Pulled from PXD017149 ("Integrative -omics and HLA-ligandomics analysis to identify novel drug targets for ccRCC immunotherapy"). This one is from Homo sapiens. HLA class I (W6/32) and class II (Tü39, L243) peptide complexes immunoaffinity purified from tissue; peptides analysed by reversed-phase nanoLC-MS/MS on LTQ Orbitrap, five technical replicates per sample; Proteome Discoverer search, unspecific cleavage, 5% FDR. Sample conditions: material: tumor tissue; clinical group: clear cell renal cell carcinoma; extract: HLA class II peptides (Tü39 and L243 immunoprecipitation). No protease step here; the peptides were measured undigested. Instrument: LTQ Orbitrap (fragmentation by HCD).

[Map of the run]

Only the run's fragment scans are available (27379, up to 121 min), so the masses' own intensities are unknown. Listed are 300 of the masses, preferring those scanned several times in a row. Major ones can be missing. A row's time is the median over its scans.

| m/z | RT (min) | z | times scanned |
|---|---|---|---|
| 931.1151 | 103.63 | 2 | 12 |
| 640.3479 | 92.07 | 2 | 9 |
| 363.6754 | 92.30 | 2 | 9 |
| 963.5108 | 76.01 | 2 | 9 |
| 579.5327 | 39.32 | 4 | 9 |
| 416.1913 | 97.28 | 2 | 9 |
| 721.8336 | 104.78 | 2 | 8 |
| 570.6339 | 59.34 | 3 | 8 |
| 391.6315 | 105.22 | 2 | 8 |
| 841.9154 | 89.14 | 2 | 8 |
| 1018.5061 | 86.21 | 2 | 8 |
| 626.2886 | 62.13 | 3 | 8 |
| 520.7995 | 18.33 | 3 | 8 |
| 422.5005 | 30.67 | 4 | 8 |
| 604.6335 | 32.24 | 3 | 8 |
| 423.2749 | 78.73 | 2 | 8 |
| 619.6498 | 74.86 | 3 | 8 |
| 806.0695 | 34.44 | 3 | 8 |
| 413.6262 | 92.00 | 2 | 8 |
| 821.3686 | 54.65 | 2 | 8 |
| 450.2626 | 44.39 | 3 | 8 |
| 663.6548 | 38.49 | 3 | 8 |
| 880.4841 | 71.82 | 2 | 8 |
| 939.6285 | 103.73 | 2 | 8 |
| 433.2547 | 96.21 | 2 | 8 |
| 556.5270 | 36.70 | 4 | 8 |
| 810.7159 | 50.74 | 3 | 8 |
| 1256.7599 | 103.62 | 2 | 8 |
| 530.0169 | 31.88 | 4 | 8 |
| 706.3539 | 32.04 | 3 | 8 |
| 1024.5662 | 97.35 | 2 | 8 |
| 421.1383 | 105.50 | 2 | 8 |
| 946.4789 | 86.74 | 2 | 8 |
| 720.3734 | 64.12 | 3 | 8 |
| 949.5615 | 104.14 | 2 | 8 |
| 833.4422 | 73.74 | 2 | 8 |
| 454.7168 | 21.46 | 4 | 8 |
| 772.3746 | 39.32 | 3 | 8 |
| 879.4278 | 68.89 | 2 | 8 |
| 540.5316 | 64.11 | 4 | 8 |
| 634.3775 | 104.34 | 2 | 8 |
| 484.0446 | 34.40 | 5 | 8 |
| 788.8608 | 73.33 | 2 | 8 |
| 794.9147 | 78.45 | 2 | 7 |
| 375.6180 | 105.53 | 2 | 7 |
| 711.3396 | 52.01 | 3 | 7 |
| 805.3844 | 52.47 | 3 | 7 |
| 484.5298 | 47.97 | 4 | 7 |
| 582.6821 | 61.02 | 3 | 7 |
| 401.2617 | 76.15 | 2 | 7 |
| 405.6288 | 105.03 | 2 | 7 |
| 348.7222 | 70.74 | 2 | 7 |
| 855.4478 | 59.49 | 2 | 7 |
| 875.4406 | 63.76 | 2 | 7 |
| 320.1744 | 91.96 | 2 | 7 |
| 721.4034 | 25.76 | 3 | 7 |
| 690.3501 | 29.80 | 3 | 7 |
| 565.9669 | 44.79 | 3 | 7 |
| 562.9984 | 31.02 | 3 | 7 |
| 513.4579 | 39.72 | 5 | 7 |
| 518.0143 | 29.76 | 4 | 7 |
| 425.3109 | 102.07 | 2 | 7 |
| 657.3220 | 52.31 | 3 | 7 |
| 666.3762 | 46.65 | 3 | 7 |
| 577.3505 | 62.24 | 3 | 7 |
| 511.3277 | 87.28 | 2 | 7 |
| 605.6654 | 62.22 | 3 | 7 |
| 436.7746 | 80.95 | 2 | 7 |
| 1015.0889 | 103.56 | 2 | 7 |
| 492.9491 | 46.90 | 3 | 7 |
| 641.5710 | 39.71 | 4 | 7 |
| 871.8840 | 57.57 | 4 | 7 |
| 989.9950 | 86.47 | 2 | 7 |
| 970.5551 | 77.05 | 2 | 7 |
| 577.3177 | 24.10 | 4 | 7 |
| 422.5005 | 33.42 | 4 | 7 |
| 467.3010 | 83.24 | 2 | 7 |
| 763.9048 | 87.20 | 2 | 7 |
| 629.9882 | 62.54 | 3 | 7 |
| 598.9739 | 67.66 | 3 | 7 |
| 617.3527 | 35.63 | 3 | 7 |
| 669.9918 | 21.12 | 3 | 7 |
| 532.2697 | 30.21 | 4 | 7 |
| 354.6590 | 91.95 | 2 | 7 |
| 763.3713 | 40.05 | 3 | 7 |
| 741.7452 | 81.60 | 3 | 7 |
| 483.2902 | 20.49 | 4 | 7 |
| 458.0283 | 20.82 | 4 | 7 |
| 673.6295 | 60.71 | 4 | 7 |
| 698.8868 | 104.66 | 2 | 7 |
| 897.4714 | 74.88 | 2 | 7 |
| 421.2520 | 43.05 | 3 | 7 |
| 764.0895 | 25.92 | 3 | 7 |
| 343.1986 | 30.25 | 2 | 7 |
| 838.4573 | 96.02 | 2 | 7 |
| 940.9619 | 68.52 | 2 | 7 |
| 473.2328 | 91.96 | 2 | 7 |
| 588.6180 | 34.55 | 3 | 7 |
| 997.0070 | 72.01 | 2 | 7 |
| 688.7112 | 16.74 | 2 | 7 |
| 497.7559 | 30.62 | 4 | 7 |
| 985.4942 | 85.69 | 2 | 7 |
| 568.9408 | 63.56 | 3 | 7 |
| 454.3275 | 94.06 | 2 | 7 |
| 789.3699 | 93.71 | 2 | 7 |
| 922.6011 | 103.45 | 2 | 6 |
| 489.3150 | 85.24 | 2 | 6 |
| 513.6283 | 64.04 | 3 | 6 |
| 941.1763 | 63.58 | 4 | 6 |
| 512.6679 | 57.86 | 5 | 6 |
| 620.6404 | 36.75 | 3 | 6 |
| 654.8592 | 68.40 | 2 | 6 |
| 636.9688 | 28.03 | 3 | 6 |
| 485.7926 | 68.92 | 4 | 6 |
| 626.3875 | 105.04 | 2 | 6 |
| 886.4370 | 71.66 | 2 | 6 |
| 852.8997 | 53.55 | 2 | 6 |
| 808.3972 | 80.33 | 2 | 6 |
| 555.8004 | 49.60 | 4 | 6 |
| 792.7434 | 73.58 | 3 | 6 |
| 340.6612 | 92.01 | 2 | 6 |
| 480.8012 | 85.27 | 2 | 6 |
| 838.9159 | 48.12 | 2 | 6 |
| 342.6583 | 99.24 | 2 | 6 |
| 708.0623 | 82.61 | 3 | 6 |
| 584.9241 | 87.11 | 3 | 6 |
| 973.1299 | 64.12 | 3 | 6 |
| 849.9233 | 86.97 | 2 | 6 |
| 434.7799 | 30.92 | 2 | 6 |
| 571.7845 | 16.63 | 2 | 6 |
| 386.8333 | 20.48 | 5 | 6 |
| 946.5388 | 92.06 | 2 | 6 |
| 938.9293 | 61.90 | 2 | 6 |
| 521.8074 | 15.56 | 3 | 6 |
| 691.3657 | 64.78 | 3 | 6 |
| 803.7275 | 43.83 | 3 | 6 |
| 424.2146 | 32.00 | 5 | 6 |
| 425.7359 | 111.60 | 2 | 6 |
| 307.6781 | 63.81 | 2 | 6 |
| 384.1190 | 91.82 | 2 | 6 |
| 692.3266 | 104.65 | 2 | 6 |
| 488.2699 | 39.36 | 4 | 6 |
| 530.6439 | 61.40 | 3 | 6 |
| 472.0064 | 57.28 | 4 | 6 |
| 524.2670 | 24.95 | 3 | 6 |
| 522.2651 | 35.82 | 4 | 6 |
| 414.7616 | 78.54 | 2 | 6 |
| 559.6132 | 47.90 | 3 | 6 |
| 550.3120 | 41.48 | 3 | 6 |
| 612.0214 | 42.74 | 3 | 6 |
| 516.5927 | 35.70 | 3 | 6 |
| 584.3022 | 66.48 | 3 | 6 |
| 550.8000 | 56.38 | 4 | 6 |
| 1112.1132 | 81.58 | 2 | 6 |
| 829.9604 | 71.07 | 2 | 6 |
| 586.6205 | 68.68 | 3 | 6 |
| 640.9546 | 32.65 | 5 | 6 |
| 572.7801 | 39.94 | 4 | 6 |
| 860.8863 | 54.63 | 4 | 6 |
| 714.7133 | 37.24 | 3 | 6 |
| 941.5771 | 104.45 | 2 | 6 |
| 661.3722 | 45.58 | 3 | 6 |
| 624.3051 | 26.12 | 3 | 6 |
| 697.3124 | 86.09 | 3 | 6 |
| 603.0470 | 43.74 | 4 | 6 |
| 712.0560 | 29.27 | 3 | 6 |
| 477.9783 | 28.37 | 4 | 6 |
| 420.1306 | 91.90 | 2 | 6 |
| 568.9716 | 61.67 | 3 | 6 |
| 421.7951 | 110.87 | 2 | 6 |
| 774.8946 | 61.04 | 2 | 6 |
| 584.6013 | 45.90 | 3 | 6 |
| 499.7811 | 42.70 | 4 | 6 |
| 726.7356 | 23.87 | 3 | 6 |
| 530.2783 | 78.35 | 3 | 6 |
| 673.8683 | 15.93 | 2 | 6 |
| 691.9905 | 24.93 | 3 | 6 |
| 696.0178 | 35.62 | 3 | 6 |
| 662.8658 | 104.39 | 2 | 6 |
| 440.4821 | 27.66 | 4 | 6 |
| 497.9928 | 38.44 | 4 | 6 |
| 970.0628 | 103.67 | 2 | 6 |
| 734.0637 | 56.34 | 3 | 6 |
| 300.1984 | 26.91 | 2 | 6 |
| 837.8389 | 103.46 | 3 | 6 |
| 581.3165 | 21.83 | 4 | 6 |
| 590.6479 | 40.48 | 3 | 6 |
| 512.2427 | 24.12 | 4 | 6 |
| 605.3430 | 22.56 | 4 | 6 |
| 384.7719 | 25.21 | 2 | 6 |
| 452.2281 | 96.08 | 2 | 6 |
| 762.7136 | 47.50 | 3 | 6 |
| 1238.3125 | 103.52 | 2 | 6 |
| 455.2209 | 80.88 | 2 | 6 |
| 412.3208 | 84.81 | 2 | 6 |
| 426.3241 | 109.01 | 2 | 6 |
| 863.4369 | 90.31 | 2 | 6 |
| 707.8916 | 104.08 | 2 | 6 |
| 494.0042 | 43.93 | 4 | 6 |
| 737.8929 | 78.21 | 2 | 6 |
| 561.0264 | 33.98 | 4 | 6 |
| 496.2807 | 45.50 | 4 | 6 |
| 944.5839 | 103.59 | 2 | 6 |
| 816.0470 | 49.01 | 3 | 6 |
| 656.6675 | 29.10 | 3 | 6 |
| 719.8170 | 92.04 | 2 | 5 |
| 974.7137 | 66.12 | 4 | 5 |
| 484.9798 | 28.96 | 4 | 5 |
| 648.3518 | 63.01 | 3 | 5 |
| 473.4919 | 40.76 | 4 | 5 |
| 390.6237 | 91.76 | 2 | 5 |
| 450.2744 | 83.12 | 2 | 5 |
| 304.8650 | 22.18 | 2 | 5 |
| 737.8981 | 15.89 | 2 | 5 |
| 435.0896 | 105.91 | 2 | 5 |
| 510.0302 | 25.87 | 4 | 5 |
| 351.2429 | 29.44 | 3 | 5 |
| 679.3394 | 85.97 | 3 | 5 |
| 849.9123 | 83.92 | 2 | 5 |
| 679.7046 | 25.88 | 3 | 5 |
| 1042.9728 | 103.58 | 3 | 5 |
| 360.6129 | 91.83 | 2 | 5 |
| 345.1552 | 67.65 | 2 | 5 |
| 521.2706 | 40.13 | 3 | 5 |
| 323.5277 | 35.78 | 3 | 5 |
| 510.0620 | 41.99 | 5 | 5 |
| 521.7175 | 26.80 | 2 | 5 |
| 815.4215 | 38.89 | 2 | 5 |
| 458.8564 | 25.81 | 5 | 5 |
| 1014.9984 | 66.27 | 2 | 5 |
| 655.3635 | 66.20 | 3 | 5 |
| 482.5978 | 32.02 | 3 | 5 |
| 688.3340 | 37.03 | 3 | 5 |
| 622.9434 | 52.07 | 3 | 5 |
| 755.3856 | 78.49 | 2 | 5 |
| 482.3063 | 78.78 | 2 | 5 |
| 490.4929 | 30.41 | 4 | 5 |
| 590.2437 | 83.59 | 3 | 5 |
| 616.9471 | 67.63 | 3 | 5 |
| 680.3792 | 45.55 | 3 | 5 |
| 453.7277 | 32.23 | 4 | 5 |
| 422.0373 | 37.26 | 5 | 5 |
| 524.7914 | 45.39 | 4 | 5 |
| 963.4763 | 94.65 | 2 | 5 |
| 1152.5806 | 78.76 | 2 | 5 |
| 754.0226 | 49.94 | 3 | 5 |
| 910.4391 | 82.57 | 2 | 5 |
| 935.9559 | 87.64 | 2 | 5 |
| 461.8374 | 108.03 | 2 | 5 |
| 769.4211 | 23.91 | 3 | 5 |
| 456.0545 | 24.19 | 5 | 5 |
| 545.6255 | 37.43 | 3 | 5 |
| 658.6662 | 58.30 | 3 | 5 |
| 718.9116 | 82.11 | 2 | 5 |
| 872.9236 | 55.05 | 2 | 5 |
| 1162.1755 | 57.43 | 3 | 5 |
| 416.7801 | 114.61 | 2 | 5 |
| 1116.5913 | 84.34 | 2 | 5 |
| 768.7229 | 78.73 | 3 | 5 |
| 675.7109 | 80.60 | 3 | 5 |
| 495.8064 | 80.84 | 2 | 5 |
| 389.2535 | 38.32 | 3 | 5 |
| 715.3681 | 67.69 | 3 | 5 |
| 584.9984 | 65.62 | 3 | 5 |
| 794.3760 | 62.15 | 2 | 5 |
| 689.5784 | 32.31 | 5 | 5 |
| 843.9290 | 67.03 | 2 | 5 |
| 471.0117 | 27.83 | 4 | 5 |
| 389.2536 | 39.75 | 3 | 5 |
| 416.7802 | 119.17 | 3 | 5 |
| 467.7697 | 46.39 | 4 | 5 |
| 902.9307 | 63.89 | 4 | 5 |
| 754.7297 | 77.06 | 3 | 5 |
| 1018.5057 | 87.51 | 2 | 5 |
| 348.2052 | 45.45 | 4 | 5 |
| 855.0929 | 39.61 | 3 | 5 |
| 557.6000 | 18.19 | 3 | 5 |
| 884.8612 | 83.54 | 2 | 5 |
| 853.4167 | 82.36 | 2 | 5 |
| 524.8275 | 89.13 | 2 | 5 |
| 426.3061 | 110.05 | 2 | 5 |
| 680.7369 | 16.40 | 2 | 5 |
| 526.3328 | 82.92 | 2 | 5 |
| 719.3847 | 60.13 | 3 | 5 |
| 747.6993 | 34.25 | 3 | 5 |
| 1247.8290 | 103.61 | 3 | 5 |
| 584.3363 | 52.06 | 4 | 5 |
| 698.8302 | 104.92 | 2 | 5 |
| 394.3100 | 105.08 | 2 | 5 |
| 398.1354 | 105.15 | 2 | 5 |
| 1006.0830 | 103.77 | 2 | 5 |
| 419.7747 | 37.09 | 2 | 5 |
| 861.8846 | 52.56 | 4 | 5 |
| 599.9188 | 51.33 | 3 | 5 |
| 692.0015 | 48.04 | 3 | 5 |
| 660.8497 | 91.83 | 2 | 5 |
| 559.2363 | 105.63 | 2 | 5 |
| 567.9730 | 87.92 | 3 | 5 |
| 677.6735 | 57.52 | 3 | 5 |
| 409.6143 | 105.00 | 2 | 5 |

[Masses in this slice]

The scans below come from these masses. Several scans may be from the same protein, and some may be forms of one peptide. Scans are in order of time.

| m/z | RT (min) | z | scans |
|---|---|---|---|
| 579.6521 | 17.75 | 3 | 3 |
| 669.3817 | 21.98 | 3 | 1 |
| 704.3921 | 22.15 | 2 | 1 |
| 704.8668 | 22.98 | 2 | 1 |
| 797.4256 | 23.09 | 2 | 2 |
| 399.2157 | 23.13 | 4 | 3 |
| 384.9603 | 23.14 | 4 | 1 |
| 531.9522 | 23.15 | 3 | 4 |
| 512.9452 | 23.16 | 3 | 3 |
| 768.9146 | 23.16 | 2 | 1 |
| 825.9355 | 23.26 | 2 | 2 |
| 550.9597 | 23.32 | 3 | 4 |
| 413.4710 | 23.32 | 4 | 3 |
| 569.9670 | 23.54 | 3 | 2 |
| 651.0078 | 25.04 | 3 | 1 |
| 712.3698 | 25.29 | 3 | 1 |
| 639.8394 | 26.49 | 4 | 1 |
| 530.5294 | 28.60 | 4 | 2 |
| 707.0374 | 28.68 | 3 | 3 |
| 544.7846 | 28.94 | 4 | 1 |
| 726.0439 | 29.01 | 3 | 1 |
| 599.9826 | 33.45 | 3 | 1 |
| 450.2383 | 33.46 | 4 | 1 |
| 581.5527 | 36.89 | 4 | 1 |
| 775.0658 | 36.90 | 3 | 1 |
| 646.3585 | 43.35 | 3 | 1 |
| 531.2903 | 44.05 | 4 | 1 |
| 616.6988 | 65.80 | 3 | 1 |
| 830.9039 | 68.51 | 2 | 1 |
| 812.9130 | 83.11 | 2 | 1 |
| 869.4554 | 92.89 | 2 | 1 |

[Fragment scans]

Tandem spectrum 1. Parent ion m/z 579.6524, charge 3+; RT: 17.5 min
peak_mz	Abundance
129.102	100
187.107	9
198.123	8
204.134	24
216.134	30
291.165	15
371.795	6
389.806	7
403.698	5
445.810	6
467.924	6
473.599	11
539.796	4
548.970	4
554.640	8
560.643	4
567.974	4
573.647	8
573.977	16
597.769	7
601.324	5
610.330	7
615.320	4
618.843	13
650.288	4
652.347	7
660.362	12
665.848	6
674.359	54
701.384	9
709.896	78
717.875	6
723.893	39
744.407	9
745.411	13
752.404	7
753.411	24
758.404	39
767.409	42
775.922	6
ID: SNRYERLKATQVSKG
Reliability: 0.90
Competing matches: n/a
Source protein: Gelsolin (GSN, P06396)
Fragment matches: y2-NH3+ 187.107; internal SK-H2O 198.123; y2+ 204.134; internal SK 216.134; y3+ 291.165; b6++ 403.698; prec-H2O+++ 573.647; prec-NH3+++ 573.977; y6-H2O+ 601.324; b10++ 610.330; b5+ 650.288; b11-NH3++ 665.848; b11++ 674.359; b12++ 723.893; b13-H2O++ 758.404; b13++ 767.409

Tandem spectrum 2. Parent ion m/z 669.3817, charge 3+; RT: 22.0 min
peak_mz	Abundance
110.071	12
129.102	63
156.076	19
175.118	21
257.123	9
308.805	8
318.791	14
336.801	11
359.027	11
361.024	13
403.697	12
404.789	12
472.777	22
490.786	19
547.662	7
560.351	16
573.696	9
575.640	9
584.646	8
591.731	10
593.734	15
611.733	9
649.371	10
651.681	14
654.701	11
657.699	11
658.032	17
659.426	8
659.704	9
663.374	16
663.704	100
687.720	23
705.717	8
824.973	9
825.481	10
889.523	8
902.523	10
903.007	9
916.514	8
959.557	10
ID: SNRYERLKATQVSKGIR
Reliability: 0.90
Competing matches: n/a
Source protein: Gelsolin (GSN, P06396)
Fragment matches: y1+ 175.118; b6++ 403.697; y5+ 560.351; y6+ 659.426; prec-H2O+++ 663.374; prec-NH3+++ 663.704; y14++ 824.973; y14++ iso1 825.481; b16++ 916.514; y9+ 959.557

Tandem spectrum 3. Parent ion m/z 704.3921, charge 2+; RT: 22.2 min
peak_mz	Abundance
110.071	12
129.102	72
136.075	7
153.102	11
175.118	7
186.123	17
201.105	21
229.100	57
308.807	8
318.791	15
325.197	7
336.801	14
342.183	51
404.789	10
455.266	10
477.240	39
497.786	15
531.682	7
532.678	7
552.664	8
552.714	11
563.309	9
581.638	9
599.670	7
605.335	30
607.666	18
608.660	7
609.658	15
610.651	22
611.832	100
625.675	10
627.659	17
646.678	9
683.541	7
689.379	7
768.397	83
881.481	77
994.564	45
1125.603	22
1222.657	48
ID: GKPMIIYKGGTSR
Reliability: 0.99
Competing matches: n/a
Source protein: Gelsolin (GSN, P06396)
Fragment matches: imm. Y 136.075; y1+ 175.118; b2+ 186.123; internal PM-CO 201.105; internal PM 229.100; internal PMI 342.183; internal PMII 455.266; y5+ 477.240; y9++ 497.786; y10++ 563.309; y6+ 605.335; y11++ 611.832; y7+ 768.397; y8+ 881.481; y9+ 994.564; y10+ 1125.603; y11+ 1222.657

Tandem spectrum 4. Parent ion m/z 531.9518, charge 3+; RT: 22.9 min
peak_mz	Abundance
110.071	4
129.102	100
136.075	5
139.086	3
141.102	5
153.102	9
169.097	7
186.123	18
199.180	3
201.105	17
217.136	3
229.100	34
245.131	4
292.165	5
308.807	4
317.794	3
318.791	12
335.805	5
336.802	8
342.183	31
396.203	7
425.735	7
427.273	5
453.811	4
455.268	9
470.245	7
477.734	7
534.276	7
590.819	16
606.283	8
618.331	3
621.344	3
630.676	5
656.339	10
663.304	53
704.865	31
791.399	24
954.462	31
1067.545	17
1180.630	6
Relative to scan 3, this peptide measures about 186.06 Da heavier. Shared peaks include scan 3's b2+. Shifted by that mass: that scan's y5+ to 663.304 (y7+ here), y6+ to 791.399 (y8+ here), y7+ to 954.462 (y9+ here), y8+ to 1067.545 (y10+ here), y9+ to 1180.630 (y11+ here).
ID: GKPMIIYKGGTSREG
Reliability: 0.99
Competing matches: n/a
Source protein: Gelsolin (GSN, P06396)
Fragment matches: imm. Y 136.075; b2-NH3+ 169.097; b2+ 186.123; internal PM-CO 201.105; internal MI-CO 217.136; internal PM 229.100; internal MI 245.131; internal YK 292.165; internal PMI 342.183; y8++ 396.203; internal PMII 455.268; y13+++ 470.245; y9++ 477.734; y10++ 534.276; y11++ 590.819; y6+ 606.283; internal PMIIY 618.331; y12++ 656.339; y7+ 663.304; y13++ 704.865; y8+ 791.399; y9+ 954.462; y10+ 1067.545; y11+ 1180.630

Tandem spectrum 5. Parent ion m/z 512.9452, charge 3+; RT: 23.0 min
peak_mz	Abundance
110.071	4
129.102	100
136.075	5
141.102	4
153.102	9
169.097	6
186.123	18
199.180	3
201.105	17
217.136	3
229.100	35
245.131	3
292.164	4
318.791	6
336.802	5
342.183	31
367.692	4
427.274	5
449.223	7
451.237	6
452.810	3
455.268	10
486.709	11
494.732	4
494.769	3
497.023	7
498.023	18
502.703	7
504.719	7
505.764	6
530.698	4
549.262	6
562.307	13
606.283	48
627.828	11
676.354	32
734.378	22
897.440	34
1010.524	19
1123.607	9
Relative to scan 4, this peptide measures about 57.02 Da lighter. Recurring here: scan 4's b2+. Shifted by that mass, divided by the ion's charge: that scan's y6+ to 549.262 (y5+ here), y7+ to 606.283 (y6+ here), y8+ to 734.378 (y7+ here), y8++ to 367.692 (y7++ here), y9+ to 897.440 (y8+ here).
ID: GKPMIIYKGGTSRE
Reliability: 0.99
Competing matches: n/a
Source protein: Gelsolin (GSN, P06396)
Fragment matches: imm. Y 136.075; b2-NH3+ 169.097; b2+ 186.123; internal PM-CO 201.105; internal MI-CO 217.136; internal PM 229.100; internal MI 245.131; internal YK 292.164; internal PMI 342.183; y7++ 367.692; y8++ 449.223; y12+++ 451.237; internal PMII 455.268; y9++ 505.764; y5+ 549.262; y10++ 562.307; y6+ 606.283; y11++ 627.828; y12++ 676.354; y7+ 734.378; y8+ 897.440; y9+ 1010.524; y10+ 1123.607

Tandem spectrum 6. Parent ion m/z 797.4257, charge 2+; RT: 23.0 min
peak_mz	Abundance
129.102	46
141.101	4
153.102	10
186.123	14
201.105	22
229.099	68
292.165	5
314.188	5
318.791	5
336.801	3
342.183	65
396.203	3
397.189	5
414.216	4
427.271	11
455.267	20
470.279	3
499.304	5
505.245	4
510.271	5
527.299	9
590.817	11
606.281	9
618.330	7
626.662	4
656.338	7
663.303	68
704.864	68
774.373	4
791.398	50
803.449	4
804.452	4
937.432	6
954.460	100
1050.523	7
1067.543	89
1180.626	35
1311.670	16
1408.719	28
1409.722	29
Same neutral mass as scan 4, at another charge and at about the same time. Shared peaks include that scan's y8+, y8++, y9+, y10+, y11+, y11++, y12++ and y13++.
ID: GKPMIIYKGGTSREG
Reliability: 0.99
Competing matches: n/a
Source protein: Gelsolin (GSN, P06396)
Fragment matches: b2+ 186.123; internal PM-CO 201.105; internal PM 229.099; internal YK 292.165; internal PMI 342.183; y8++ 396.203; b4-NH3+ 397.189; b4+ 414.216; internal PMII 455.267; internal KPMI 470.279; a5+ 499.304; b5-NH3+ 510.271; b5+ 527.299; y11++ 590.817; y6+ 606.281; internal PMIIY 618.330; y12++ 656.338; y7+ 663.303; y13++ 704.864; y8-NH3+ 774.373; y8+ 791.398; b7+ 803.449; y9-NH3+ 937.432; y9+ 954.460; y10-NH3+ 1050.523; y10+ 1067.543; y11+ 1180.626; y12+ 1311.670; y13+ 1408.719; y13+ iso1 1409.722

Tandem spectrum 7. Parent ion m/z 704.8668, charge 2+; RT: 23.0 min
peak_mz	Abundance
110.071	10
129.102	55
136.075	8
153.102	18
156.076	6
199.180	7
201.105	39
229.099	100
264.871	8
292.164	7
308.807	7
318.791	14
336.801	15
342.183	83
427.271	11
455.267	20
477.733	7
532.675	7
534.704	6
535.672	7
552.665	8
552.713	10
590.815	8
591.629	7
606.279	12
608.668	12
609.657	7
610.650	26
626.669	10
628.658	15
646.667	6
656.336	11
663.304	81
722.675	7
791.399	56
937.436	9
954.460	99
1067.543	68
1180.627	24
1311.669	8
Against scan 4, the neutral mass is about 185.11 Da lighter. The peaks in common include scan 4's y7+, y8+, y9+, y9++, y10+, y11+, y11++ and y12++.
ID: PMIIYKGGTSREG
Reliability: 0.99
Competing matches: n/a
Source protein: Gelsolin (GSN, P06396)
Fragment matches: imm. Y 136.075; a2+ 201.105; b2+ 229.099; internal YK 292.164; b3+ 342.183; a4+ 427.271; b4+ 455.267; y9++ 477.733; y11++ 590.815; y6+ 606.279; y12++ 656.336; y7+ 663.304; y8+ 791.399; y9-NH3+ 937.436; y9+ 954.460; y10+ 1067.543; y11+ 1180.627; y12+ 1311.669

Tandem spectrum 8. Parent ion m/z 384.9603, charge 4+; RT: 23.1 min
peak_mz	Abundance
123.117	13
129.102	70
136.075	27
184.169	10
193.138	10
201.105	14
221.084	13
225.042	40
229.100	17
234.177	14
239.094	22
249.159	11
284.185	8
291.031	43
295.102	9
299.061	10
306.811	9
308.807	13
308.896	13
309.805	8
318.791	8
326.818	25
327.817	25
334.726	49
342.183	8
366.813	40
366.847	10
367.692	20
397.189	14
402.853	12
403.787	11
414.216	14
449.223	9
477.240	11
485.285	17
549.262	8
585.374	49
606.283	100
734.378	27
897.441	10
Same neutral mass as scan 5, at another charge and at about the same time. Shared peaks include scan 5's y5+, y6+, y7+, y7++, y8+ and y8++.
ID: GKPMIIYKGGTSRE
Reliability: 0.90
Competing matches: n/a
Source protein: Gelsolin (GSN, P06396)
Fragment matches: imm. Y 136.075; internal PMI 342.183; y7++ 367.692; b4-NH3+ 397.189; b4+ 414.216; y8++ 449.223; y5+ 549.262; y6+ 606.283; y7+ 734.378; y8+ 897.441

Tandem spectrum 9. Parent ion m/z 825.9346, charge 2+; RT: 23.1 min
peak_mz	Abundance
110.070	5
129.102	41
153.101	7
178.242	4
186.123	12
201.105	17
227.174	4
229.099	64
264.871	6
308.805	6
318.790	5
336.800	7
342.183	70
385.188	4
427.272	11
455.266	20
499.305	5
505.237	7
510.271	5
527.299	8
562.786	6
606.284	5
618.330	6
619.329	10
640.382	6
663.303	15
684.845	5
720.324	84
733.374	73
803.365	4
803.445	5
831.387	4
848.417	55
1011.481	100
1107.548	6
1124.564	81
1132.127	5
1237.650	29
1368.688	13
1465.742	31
Relative to scan 6, the neutral mass is about 57.02 Da heavier. Recurring here: that scan's b2+, b5+ and b7+. Moved by the same mass: that scan's y6+ to 663.303 (y7+ here), y7+ to 720.324 (y8+ here), y8+ to 848.417 (y9+ here), y9+ to 1011.481 (y10+ here), y10+ to 1124.564 (y11+ here).
ID: GKPMIIYKGGTSREGG
Reliability: 0.99
Competing matches: n/a
Source protein: Gelsolin (GSN, P06396)
Fragment matches: b2+ 186.123; internal PM-CO 201.105; internal II 227.174; internal PM 229.099; internal PMI 342.183; internal PMII 455.266; a5+ 499.305; y5+ 505.237; b5-NH3+ 510.271; b5+ 527.299; y11++ 562.786; y6+ 606.284; internal PMIIY 618.330; y12++ 619.329; b6+ 640.382; y7+ 663.303; y13++ 684.845; y8+ 720.324; y14++ 733.374; b7+ 803.445; y9-NH3+ 831.387; y9+ 848.417; y10+ 1011.481; y11-NH3+ 1107.548; y11+ 1124.564; y12+ 1237.650; y13+ 1368.688; y14+ 1465.742

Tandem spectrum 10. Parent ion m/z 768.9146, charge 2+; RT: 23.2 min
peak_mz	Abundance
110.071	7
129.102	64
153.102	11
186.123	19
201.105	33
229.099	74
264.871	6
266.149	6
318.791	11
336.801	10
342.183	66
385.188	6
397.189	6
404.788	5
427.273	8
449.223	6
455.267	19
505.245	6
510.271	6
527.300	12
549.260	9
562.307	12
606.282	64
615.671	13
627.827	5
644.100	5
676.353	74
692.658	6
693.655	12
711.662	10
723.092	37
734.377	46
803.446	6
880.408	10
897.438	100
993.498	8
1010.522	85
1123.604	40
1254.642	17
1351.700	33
The same neutral mass as scan 5, in a different charge state and at about the same time. Shared peaks include that scan's y7+, y8+, y8++, y9+, y10+, y10++, y11++ and y12++.
ID: GKPMIIYKGGTSRE
Reliability: 0.99
Competing matches: n/a
Source protein: Gelsolin (GSN, P06396)
Fragment matches: b2+ 186.123; internal PM-CO 201.105; internal PM 229.099; b3-NH3+ 266.149; internal PMI 342.183; b4-NH3+ 397.189; y8++ 449.223; internal PMII 455.267; b5-NH3+ 510.271; b5+ 527.300; y5+ 549.260; y10++ 562.307; y6+ 606.282; y11++ 627.827; y12++ 676.353; y7+ 734.377; b7+ 803.446; y8-NH3+ 880.408; y8+ 897.438; y9-NH3+ 993.498; y9+ 1010.522; y10+ 1123.604; y11+ 1254.642; y12+ 1351.700

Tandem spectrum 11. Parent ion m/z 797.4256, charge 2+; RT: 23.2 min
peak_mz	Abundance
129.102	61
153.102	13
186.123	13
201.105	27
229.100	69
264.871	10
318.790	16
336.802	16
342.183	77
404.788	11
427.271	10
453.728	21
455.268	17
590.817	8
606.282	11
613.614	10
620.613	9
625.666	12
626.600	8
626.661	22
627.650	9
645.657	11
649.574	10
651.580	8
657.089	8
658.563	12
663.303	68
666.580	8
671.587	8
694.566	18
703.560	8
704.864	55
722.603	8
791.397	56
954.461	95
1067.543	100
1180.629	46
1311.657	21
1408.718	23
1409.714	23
Same precursor as scan 6 and at about the same time. Shared peaks include scan 6's y8+, y9+, y10+, y11+, y11++, y12+, y13+ and y13++.
ID: GKPMIIYKGGTSREG
Reliability: 0.99
Competing matches: n/a
Source protein: Gelsolin (GSN, P06396)
Fragment matches: b2+ 186.123; internal PM-CO 201.105; internal PM 229.100; internal PMI 342.183; internal PMII 455.268; y11++ 590.817; y6+ 606.282; y7+ 663.303; y13++ 704.864; y8+ 791.397; y9+ 954.461; y10+ 1067.543; y11+ 1180.629; y12+ 1311.657; y13+ 1408.718; y13+ iso1 1409.714

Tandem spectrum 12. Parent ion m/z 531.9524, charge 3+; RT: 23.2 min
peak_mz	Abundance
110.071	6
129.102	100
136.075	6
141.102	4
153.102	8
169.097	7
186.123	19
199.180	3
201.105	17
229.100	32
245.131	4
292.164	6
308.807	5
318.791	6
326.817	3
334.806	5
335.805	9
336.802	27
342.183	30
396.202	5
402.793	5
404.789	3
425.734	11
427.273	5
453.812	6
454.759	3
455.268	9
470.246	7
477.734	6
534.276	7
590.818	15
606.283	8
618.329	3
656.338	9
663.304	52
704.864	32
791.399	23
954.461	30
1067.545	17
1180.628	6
The same neutral mass as scan 11, in a different charge state and at about the same time. Shared peaks include that scan's y6+, y7+, y8+, y9+, y10+, y11+, y11++ and y13++.
ID: GKPMIIYKGGTSREG
Reliability: 0.99
Competing matches: n/a
Source protein: Gelsolin (GSN, P06396)
Fragment matches: imm. Y 136.075; b2-NH3+ 169.097; b2+ 186.123; internal PM-CO 201.105; internal PM 229.100; internal MI 245.131; internal YK 292.164; internal PMI 342.183; y8++ 396.202; internal PMII 455.268; y13+++ 470.246; y9++ 477.734; y10++ 534.276; y11++ 590.818; y6+ 606.283; internal PMIIY 618.329; y12++ 656.338; y7+ 663.304; y13++ 704.864; y8+ 791.399; y9+ 954.461; y10+ 1067.545; y11+ 1180.628

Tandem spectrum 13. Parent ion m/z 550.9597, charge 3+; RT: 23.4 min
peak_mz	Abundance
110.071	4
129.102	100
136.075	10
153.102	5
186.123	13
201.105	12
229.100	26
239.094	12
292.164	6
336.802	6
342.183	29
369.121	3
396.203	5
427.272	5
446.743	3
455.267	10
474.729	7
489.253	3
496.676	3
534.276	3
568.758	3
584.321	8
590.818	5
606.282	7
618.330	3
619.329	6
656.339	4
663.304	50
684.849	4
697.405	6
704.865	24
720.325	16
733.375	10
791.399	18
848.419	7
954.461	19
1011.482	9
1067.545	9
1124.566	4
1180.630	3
Against scan 6, this peptide measures about 57.02 Da heavier. Shared peaks include scan 6's y8+, y8++, y9+, y10+, y11+, y11++, y12++ and y13++. Moved by the same mass: that scan's b5+ to 584.321 (b6+ here).
ID: GGKPMIIYKGGTSREG
Reliability: 0.98
Competing matches: n/a
Source protein: Gelsolin (GSN, P06396)
Fragment matches: imm. Y 136.075; internal PMI 342.183; y8++ 396.203; internal PMII 455.267; y10++ 534.276; b6+ 584.321; y11++ 590.818; y6+ 606.282; internal PMIIY 618.330; y12++ 656.339; y7+ 663.304; b7+ 697.405; y13++ 704.865; y8+ 791.399; y9+ 954.461; y10+ 1067.545; y11+ 1180.630

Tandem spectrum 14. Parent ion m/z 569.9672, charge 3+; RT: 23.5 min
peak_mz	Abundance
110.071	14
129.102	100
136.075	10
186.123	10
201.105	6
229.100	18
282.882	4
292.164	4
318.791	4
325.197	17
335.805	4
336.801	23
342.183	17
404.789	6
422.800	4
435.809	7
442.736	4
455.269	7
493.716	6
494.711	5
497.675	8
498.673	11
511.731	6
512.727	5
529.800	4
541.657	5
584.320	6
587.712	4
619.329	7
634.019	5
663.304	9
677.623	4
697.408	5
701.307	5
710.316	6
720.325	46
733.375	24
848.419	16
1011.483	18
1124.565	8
Against scan 13, the neutral mass is about 57.02 Da heavier. The peaks in common include scan 13's b6+ and b7+. Moved by the same mass: that scan's y6+ to 663.304 (y7+ here), y7+ to 720.325 (y8+ here), y8+ to 848.419 (y9+ here), y9+ to 1011.483 (y10+ here), y10+ to 1124.565 (y11+ here).
ID: GGKPMIIYKGGTSREGG
Reliability: 0.90
Competing matches: n/a
Source protein: Gelsolin (GSN, P06396)
Fragment matches: imm. Y 136.075; internal PMI 342.183; internal PMII 455.269; b6+ 584.320; y12++ 619.329; y7+ 663.304; b7+ 697.408; y8+ 720.325; y14++ 733.375; y9+ 848.419; y10+ 1011.483; y11+ 1124.565

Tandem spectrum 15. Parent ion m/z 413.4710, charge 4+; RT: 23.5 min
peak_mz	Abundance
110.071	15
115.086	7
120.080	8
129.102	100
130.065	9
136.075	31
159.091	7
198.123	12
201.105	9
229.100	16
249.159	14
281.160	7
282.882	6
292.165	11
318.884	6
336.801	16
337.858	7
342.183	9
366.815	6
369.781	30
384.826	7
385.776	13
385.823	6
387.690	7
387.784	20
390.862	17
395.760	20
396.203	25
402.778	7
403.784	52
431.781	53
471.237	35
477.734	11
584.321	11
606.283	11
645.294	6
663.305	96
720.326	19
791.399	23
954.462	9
Same neutral mass as scan 13, in a different charge state and at about the same time. The peaks in common include scan 13's b6+, y6+, y7+, y8+, y8++ and y9+.
ID: GGKPMIIYKGGTSREG
Reliability: 0.90
Competing matches: n/a
Source protein: Gelsolin (GSN, P06396)
Fragment matches: imm. Y 136.075; internal PMI 342.183; y8-NH3++ 387.690; y8++ 396.203; b5+ 471.237; y9++ 477.734; b6+ 584.321; y6+ 606.283; y7-H2O+ 645.294; y7+ 663.305; y8+ 791.399; y9+ 954.462

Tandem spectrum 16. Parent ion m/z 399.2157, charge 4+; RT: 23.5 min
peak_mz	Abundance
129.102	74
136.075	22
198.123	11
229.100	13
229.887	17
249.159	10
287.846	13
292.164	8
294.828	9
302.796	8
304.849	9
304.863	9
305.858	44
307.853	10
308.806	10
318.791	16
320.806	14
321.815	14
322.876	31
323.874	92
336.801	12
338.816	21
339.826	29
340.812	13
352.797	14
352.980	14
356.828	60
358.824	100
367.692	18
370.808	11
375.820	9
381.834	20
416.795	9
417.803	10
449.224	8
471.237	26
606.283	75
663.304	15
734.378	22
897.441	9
Relative to scan 10, this peptide measures about 57.02 Da heavier. The peaks in common include that scan's y6+, y7+, y8+ and y8++.
ID: GGKPMIIYKGGTSRE
Reliability: 0.90
Competing matches: n/a
Source protein: Gelsolin (GSN, P06396)
Fragment matches: imm. Y 136.075; y7++ 367.692; y8++ 449.224; b5+ 471.237; y6+ 606.283; y7+ 734.378; y8+ 897.441

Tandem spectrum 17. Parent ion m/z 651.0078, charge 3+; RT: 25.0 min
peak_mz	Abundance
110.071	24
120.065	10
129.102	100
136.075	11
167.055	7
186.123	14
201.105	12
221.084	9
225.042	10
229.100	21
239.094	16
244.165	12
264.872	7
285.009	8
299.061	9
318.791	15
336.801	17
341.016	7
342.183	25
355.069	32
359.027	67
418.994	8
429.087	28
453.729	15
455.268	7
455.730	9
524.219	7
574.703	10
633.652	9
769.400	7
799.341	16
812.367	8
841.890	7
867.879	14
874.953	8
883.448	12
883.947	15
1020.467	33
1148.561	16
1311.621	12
Compared with scan 9, this peptide measures about 300.15 Da heavier. Shared peaks include scan 9's b2+. Shifted by that mass, divided by the ion's charge: scan 9's y8+ to 1020.467 (y11+ here), y9+ to 1148.561 (y12+ here), y10+ to 1311.621 (y13+ here), y12++ to 769.400 (y15++ here), y14++ to 883.448 (y17++ here).
ID: GKPMIIYKGGTSREGGQTA
Reliability: 0.90
Competing matches: n/a
Source protein: Gelsolin (GSN, P06396)
Fragment matches: imm. Y 136.075; b2+ 186.123; y15++ 769.400; y17++ 883.448; y17++ iso1 883.947; y11+ 1020.467; y12+ 1148.561; y13+ 1311.621

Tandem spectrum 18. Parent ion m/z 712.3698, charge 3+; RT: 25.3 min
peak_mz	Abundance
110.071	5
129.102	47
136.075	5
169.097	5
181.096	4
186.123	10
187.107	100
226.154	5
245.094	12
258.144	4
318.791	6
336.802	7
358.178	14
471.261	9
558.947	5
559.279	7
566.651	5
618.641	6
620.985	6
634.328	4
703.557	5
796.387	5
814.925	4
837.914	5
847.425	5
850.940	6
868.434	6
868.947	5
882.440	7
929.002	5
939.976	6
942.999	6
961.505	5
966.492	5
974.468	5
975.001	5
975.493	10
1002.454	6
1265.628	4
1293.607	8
ID: GKPM[Oxidation]IIYKGGTSREGGQTAPA
Reliability: 0.60
Competing matches: something unlisted [0.40]
Source protein: Gelsolin (GSN, P06396), if the peptide is right
Fragment matches: imm. Y 136.075; b2-NH3+ 169.097; b2+ 186.123; y2+ 187.107; y3+ 258.144; internal PM[Oxidation]I 358.178; internal PM[Oxidation]II 471.261; internal PM[Oxidation]IIY 634.328; b19++ 975.001; y19++ 975.493

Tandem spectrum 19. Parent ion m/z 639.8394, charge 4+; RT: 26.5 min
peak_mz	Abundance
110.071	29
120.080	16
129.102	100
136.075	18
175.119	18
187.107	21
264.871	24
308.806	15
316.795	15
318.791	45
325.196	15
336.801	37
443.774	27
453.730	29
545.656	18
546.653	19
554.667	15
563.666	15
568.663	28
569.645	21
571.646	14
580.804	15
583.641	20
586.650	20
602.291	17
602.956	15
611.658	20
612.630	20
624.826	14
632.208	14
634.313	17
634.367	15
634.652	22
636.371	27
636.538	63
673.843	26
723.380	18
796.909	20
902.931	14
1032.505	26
ID: LDHGKDGKIFVWKGKQANTEER
Reliability: 0.90
Competing matches: n/a
Source protein: Gelsolin (GSN, P06396)
Fragment matches: imm. H 110.071; imm. F 120.080; y1+ 175.119; y10++ 580.804; y11++ 673.843; y12++ 723.380; y13++ 796.909; y9+ 1032.505

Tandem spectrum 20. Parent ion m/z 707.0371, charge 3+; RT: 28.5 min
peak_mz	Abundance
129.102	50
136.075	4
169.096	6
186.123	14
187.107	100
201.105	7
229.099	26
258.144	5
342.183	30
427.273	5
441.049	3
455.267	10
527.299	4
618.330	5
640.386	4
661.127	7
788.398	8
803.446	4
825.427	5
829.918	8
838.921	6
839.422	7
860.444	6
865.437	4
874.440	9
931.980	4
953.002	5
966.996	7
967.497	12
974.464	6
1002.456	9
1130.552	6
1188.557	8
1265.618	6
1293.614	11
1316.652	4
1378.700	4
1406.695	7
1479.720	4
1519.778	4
Against scan 17, this peptide measures about 168.09 Da heavier. Recurring here: that scan's b2+. Shifted by that mass, divided by the ion's charge: scan 17's y11+ to 1188.557 (y13+ here), y12+ to 1316.652 (y14+ here), y13+ to 1479.720 (y15+ here), y17++ to 967.497 (y19++ here).
ID: GKPMIIYKGGTSREGGQTAPA
Reliability: 0.90
Competing matches: n/a
Source protein: Gelsolin (GSN, P06396)
Fragment matches: imm. Y 136.075; b2-NH3+ 169.096; b2+ 186.123; y2+ 187.107; internal PM-CO 201.105; internal PM 229.099; y3+ 258.144; internal PMI 342.183; internal PMII 455.267; b5+ 527.299; internal PMIIY 618.330; b6+ 640.386; b7+ 803.446; b19++ 966.996; y19++ 967.497; y13+ 1188.557; y14+ 1316.652; y15+ 1479.720

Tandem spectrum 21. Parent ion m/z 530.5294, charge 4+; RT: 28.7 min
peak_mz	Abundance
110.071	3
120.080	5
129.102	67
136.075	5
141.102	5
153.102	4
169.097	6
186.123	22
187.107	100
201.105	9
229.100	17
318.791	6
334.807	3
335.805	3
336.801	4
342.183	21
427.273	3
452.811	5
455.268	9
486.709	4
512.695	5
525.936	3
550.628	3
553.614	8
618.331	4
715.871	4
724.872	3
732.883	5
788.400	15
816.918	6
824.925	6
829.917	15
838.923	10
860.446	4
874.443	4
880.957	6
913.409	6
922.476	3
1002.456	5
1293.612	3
ID: GKPMIIYKGGTSREGGQTAPA
Reliability: 0.60
Competing matches: something unlisted [0.40]
Source protein: Gelsolin (GSN, P06396), if the peptide is right
Fragment matches: imm. Y 136.075; b2-NH3+ 169.097; b2+ 186.123; y2+ 187.107; internal PMI 342.183; internal PMII 455.268; internal PMIIY 618.331; y16-NH3++ 788.400; b16++ 816.918; b17++ 880.957; b18-H2O++ 922.476

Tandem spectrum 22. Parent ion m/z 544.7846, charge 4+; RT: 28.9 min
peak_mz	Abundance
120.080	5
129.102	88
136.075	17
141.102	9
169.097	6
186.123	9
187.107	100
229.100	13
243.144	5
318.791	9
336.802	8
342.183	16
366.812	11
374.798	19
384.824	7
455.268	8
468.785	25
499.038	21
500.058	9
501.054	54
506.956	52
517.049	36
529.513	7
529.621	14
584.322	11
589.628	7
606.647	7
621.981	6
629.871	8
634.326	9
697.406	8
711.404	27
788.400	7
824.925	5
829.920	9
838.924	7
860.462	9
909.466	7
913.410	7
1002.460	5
Against scan 20, this peptide measures about 57.02 Da heavier. Recurring here: that scan's y2+. Moved by the same mass: that scan's b2+ to 243.144 (b3+ here), b5+ to 584.322 (b6+ here), b6+ to 697.406 (b7+ here), b7+ to 860.462 (b8+ here).
ID: GGKPMIIYKGGTSREGGQTAPA
Reliability: 0.90
Competing matches: n/a
Source protein: Gelsolin (GSN, P06396)
Fragment matches: imm. Y 136.075; y2-H2O+ 169.097; y2+ 187.107; b3+ 243.144; internal PMI 342.183; internal PMII 455.268; b6+ 584.322; b18+++ 606.647; b7+ 697.406; b8+ 860.462; b18++ 909.466

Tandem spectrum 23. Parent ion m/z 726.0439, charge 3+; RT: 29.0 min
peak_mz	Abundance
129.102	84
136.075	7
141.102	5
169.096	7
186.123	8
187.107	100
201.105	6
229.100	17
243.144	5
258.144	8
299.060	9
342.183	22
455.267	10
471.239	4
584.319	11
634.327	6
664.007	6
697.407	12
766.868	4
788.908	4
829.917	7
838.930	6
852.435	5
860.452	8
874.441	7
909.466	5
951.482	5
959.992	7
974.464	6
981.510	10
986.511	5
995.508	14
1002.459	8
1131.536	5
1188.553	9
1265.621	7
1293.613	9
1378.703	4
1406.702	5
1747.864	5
The same neutral mass as scan 22, in a different charge state and at about the same time. The peaks in common include scan 22's b3+, b6+, b7+, b18++ and y2+.
ID: GGKPMIIYKGGTSREGGQTAPA
Reliability: 0.90
Competing matches: n/a
Source protein: Gelsolin (GSN, P06396)
Fragment matches: imm. Y 136.075; y2-H2O+ 169.096; internal GK 186.123; y2+ 187.107; internal PM-CO 201.105; internal PM 229.100; b3+ 243.144; y3+ 258.144; internal PMI 342.183; internal PMII 455.267; b5+ 471.239; b6+ 584.319; b7+ 697.407; b18++ 909.466; b19-NH3++ 951.482; b19++ 959.992; b20-H2O++ 986.511; b20++ 995.508; y12+ 1131.536; y13+ 1188.553

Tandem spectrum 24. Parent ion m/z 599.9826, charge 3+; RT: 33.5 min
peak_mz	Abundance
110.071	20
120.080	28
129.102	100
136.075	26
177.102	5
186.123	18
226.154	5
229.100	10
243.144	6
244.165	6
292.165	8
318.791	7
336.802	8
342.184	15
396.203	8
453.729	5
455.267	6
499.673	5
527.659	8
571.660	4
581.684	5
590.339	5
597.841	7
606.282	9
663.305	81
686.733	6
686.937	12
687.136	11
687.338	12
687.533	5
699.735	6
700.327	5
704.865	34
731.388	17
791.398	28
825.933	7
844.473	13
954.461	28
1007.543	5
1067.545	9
Against scan 13, this peptide measures about 147.07 Da heavier. The peaks in common include scan 13's y6+, y7+, y8+, y8++, y9+, y10+ and y13++. Moved by the same mass: that scan's b6+ to 731.388 (b7+ here), b7+ to 844.473 (b8+ here).
ID: FGGKPMIIYKGGTSREG
Reliability: 0.90
Competing matches: n/a
Source protein: Gelsolin (GSN, P06396)
Fragment matches: imm. F 120.080; imm. Y 136.075; a2+ 177.102; internal GK 186.123; internal KP 226.154; internal PM 229.100; internal GGK 243.144; internal YK 292.165; internal PMI 342.184; y8++ 396.203; internal PMII 455.267; y6+ 606.282; y7+ 663.305; y13++ 704.865; b7+ 731.388; y8+ 791.398; y16++ 825.933; b8+ 844.473; y9+ 954.461; b9+ 1007.543; y10+ 1067.545

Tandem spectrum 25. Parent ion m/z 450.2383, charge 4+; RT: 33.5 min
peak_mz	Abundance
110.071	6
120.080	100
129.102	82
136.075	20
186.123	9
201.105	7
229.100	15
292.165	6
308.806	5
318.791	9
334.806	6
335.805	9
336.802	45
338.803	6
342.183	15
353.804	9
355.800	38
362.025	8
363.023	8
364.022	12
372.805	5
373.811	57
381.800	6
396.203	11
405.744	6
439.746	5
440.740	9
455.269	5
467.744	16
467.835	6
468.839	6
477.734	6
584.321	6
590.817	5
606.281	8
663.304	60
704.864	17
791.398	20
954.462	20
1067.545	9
Same neutral mass as scan 24, at another charge and at about the same time. The peaks in common include scan 24's y6+, y7+, y8+, y8++, y9+, y10+ and y13++.
ID: FGGKPMIIYKGGTSREG
Reliability: 0.90
Competing matches: n/a
Source protein: Gelsolin (GSN, P06396)
Fragment matches: imm. F 120.080; imm. Y 136.075; internal PMI 342.183; y8++ 396.203; internal PMII 455.269; y9++ 477.734; y11++ 590.817; y6+ 606.281; y7+ 663.304; y13++ 704.864; y8+ 791.398; y9+ 954.462; y10+ 1067.545

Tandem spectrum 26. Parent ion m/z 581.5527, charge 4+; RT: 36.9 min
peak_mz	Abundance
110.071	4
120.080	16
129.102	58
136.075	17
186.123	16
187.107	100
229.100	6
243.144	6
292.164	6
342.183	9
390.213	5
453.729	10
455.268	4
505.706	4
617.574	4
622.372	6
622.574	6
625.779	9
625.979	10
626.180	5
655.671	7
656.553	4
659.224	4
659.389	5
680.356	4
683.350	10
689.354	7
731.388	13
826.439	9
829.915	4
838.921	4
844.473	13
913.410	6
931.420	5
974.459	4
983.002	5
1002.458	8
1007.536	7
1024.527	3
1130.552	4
Relative to scan 23, the neutral mass is about 147.07 Da heavier. The peaks in common include that scan's y2+. Moved by the same mass, divided by the ion's charge: scan 23's b3+ to 390.213 (b4+ here), b6+ to 731.388 (b7+ here), b7+ to 844.473 (b8+ here), b18++ to 983.002 (b19++ here).
ID: FGGKPMIIYKGGTSREGGQTAPA
Reliability: 0.90
Competing matches: n/a
Source protein: Gelsolin (GSN, P06396)
Fragment matches: imm. F 120.080; imm. Y 136.075; internal GK 186.123; y2+ 187.107; internal PM 229.100; internal GGK 243.144; internal YK 292.164; internal PMI 342.183; b4+ 390.213; internal PMII 455.268; b19+++ 655.671; b20+++ 689.354; b7+ 731.388; b8+ 844.473; b19++ 983.002; b9+ 1007.536; b20-H2O++ 1024.527

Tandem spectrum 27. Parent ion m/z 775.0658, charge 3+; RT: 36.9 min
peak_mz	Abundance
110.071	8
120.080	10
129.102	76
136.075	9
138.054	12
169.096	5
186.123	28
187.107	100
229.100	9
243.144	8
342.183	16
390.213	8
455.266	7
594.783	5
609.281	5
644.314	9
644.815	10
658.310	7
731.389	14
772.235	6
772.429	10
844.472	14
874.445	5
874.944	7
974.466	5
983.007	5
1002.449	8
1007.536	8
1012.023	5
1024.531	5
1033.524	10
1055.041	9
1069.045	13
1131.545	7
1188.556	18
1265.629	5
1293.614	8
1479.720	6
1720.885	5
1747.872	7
Same neutral mass as scan 26, in a different charge state and at about the same time. The peaks in common include scan 26's b4+, b7+, b8+, b9+, b19++ and y2+.
ID: FGGKPMIIYKGGTSREGGQTAPA
Reliability: 0.90
Competing matches: n/a
Source protein: Gelsolin (GSN, P06396)
Fragment matches: imm. F 120.080; imm. Y 136.075; y2-H2O+ 169.096; internal GK 186.123; y2+ 187.107; internal PM 229.100; internal GGK 243.144; internal PMI 342.183; b4+ 390.213; internal PMII 455.266; y13++ 594.783; b7+ 731.389; b8+ 844.472; b19++ 983.007; b9+ 1007.536; b20++ 1033.524; b21++ 1069.045; y12+ 1131.545; y13+ 1188.556; y15+ 1479.720

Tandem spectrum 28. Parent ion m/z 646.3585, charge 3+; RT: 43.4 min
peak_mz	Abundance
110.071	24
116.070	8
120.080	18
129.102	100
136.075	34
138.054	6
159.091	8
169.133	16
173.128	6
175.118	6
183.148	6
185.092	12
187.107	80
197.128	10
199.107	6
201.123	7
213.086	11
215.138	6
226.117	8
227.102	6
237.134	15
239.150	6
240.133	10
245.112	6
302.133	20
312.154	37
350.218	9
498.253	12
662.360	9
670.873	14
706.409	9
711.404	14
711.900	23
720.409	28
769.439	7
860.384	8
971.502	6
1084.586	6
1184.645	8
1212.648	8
ID: KQIWRIEGSNKVPVDPA
Reliability: 0.90
Competing matches: n/a
Source protein: Gelsolin (GSN, P06396)
Fragment matches: b2-H2O++ 120.080; imm. W 159.091; y2+ 187.107; b2-H2O+ 239.150; b2-NH3+ 240.133; y3+ 302.133; internal PVD 312.154; y5+ 498.253; b11-NH3++ 662.360; b11++ 670.873; b12-H2O++ 711.404; b12-NH3++ 711.900; b12++ 720.409; a10+ 1184.645; b10+ 1212.648

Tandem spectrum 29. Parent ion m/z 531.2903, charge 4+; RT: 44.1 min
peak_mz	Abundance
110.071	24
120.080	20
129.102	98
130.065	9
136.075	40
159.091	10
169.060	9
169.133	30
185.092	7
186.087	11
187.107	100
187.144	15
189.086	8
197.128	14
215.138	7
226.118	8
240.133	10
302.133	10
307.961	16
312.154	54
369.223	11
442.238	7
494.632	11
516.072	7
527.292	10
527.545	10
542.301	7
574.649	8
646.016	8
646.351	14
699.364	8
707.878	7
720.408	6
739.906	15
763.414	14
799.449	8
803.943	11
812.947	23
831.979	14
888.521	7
Compared with scan 28, the neutral mass is about 185.08 Da heavier. Shared peaks include scan 28's y2+ and y3+. Moved by the same mass, divided by the ion's charge: scan 28's b11++ to 763.414 (b13++ here), b12++ to 812.947 (b14++ here).
ID: GQKQIWRIEGSNKVPVDPA
Reliability: 0.90
Competing matches: n/a
Source protein: Gelsolin (GSN, P06396)
Fragment matches: imm. W 159.091; b2-NH3+ 169.060; b2+ 186.087; y2+ 187.107; y3+ 302.133; internal PVD 312.154; b4+ 442.238; b14+++ 542.301; b15+++ 574.649; b17+++ 646.016; y17+++ 646.351; b12++ 699.364; b13++ 763.414; b14-H2O++ 803.943; b14++ 812.947

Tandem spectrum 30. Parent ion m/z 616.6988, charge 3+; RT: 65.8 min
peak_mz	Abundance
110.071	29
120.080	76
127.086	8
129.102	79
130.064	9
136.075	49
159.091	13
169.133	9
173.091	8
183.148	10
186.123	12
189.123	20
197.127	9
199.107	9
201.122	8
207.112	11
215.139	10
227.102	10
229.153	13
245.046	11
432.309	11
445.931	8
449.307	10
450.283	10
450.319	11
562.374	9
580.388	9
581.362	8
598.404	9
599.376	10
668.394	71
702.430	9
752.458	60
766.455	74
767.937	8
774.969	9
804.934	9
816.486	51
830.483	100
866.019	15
ID: GAQELLRVLRAQPVQVA
Reliability: 0.60
Competing matches: something unlisted [0.40]
Source protein: Gelsolin (GSN, P06396), if the peptide is right
Fragment matches: y2+ 189.123; b12++ 668.394; b14++ 766.455; b15++ 830.483

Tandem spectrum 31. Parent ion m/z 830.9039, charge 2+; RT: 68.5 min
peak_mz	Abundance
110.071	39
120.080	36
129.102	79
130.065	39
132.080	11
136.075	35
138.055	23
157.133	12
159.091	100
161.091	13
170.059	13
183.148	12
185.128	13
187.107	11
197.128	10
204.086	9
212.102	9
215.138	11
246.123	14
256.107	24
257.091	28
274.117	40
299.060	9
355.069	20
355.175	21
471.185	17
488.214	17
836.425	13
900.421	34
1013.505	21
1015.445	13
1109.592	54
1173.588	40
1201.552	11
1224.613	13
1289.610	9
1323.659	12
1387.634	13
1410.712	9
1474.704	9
ID: WSVDPLDRAM[Oxidation]AELAA
Reliability: 0.90
Competing matches: n/a
Source protein: Gelsolin (GSN, P06396)
Fragment matches: imm. W 159.091; y2+ 161.091; a2+ 246.123; b2-H2O+ 256.107; b2+ 274.117; b3-H2O+ 355.175; b4+ 488.214; y11-CH4SO+ 1109.592; y11+ 1173.588; y12-CH4SO+ 1224.613; b12+ 1387.634; y14-CH4SO+ 1410.712; y14+ 1474.704

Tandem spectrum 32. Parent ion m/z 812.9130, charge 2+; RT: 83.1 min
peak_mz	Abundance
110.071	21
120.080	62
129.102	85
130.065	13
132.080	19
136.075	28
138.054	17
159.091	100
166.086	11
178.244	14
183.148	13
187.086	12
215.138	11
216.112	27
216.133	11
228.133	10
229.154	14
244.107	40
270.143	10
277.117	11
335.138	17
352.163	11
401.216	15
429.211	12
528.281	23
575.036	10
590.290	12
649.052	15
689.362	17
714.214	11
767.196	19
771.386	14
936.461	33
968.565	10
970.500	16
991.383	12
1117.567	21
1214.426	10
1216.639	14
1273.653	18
ID: VKQGFEPPSFVGWF
Reliability: 0.90
Competing matches: n/a
Source protein: Gelsolin (GSN, P06396)
Fragment matches: imm. F 120.080; imm. W 159.091; y1+ 166.086; y2+ 352.163; internal PPSF 429.211; internal PPSFV 528.281; b6+ 689.362; y8+ 936.461; b9+ 970.500; b10+ 1117.567; b11+ 1216.639; b12+ 1273.653

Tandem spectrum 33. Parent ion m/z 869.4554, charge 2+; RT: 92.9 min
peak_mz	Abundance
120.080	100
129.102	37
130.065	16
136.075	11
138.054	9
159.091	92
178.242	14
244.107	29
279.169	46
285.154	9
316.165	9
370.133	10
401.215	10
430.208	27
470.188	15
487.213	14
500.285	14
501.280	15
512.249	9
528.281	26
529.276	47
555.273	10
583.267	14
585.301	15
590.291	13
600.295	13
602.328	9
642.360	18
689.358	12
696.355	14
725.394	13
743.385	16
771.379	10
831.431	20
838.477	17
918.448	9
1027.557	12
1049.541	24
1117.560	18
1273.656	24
Against scan 32, the neutral mass is about 113.08 Da heavier. The peaks in common include that scan's b6+, b10+ and b12+. Moved by the same mass: that scan's y1+ to 279.169 (y2+ here), y8+ to 1049.541 (y9+ here).
ID: VKQGFEPPSFVGWFL
Reliability: 0.90
Competing matches: n/a
Source protein: Gelsolin (GSN, P06396)
Fragment matches: imm. F 120.080; imm. W 159.091; y2+ 279.169; internal PPSFV 528.281; internal PPSFVG 585.301; b6+ 689.358; y9+ 1049.541; b10+ 1117.560; b12+ 1273.656

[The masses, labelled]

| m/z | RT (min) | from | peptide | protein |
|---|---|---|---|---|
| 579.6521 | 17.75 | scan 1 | SNRYERLKATQVSKG | GSN |
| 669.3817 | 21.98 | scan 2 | SNRYERLKATQVSKGIR | GSN |
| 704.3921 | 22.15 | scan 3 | GKPMIIYKGGTSR | GSN |
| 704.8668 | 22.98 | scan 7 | PMIIYKGGTSREG | GSN |
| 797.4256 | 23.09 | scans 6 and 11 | GKPMIIYKGGTSREG | GSN |
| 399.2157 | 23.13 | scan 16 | GGKPMIIYKGGTSRE | GSN |
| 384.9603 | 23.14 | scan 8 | GKPMIIYKGGTSRE | GSN |
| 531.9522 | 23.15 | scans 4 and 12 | GKPMIIYKGGTSREG | GSN |
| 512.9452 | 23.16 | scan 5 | GKPMIIYKGGTSRE | GSN |
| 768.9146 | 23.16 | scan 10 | GKPMIIYKGGTSRE | GSN |
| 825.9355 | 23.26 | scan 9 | GKPMIIYKGGTSREGG | GSN |
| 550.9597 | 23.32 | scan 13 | GGKPMIIYKGGTSREG | GSN |
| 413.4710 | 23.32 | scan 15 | GGKPMIIYKGGTSREG | GSN |
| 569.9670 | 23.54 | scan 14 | GGKPMIIYKGGTSREGG | GSN |
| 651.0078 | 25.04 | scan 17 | GKPMIIYKGGTSREGGQTA | GSN |
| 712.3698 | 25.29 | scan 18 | GKPM[Oxidation]IIYKGGTSREGGQTAPA (uncertain) | GSN, if the peptide is right |
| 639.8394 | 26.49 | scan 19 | LDHGKDGKIFVWKGKQANTEER | GSN |
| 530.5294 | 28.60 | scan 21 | GKPMIIYKGGTSREGGQTAPA (uncertain) | GSN, if the peptide is right |
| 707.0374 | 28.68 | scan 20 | GKPMIIYKGGTSREGGQTAPA | GSN |
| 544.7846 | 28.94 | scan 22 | GGKPMIIYKGGTSREGGQTAPA | GSN |
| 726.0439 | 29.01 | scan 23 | GGKPMIIYKGGTSREGGQTAPA | GSN |
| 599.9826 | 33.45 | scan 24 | FGGKPMIIYKGGTSREG | GSN |
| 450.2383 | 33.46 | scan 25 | FGGKPMIIYKGGTSREG | GSN |
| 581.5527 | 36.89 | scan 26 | FGGKPMIIYKGGTSREGGQTAPA | GSN |
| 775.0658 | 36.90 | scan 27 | FGGKPMIIYKGGTSREGGQTAPA | GSN |
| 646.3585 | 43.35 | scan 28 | KQIWRIEGSNKVPVDPA | GSN |
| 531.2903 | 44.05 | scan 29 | GQKQIWRIEGSNKVPVDPA | GSN |
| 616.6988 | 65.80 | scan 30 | GAQELLRVLRAQPVQVA (uncertain) | GSN, if the peptide is right |
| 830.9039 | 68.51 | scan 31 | WSVDPLDRAM[Oxidation]AELAA | GSN |
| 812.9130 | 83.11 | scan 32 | VKQGFEPPSFVGWF | GSN |
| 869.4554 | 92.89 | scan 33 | VKQGFEPPSFVGWFL | GSN |

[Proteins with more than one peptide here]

- Scans 1, 2, 3, 4, 5, 6, 7, 8, 9, 10, 11, 12, 13, 14, 15, 16, 17, 19, 20, 22, 23, 24, 25, 26, 27, 28, 29, 31, 32 and 33: 21 peptides of Gelsolin (GSN, P06396). These scans cover residues 232-248, 334-355, 445-463, 539-561, 747-761 and 768-782 of its 782 residues. Scans 18, 21 and 30 may belong here too.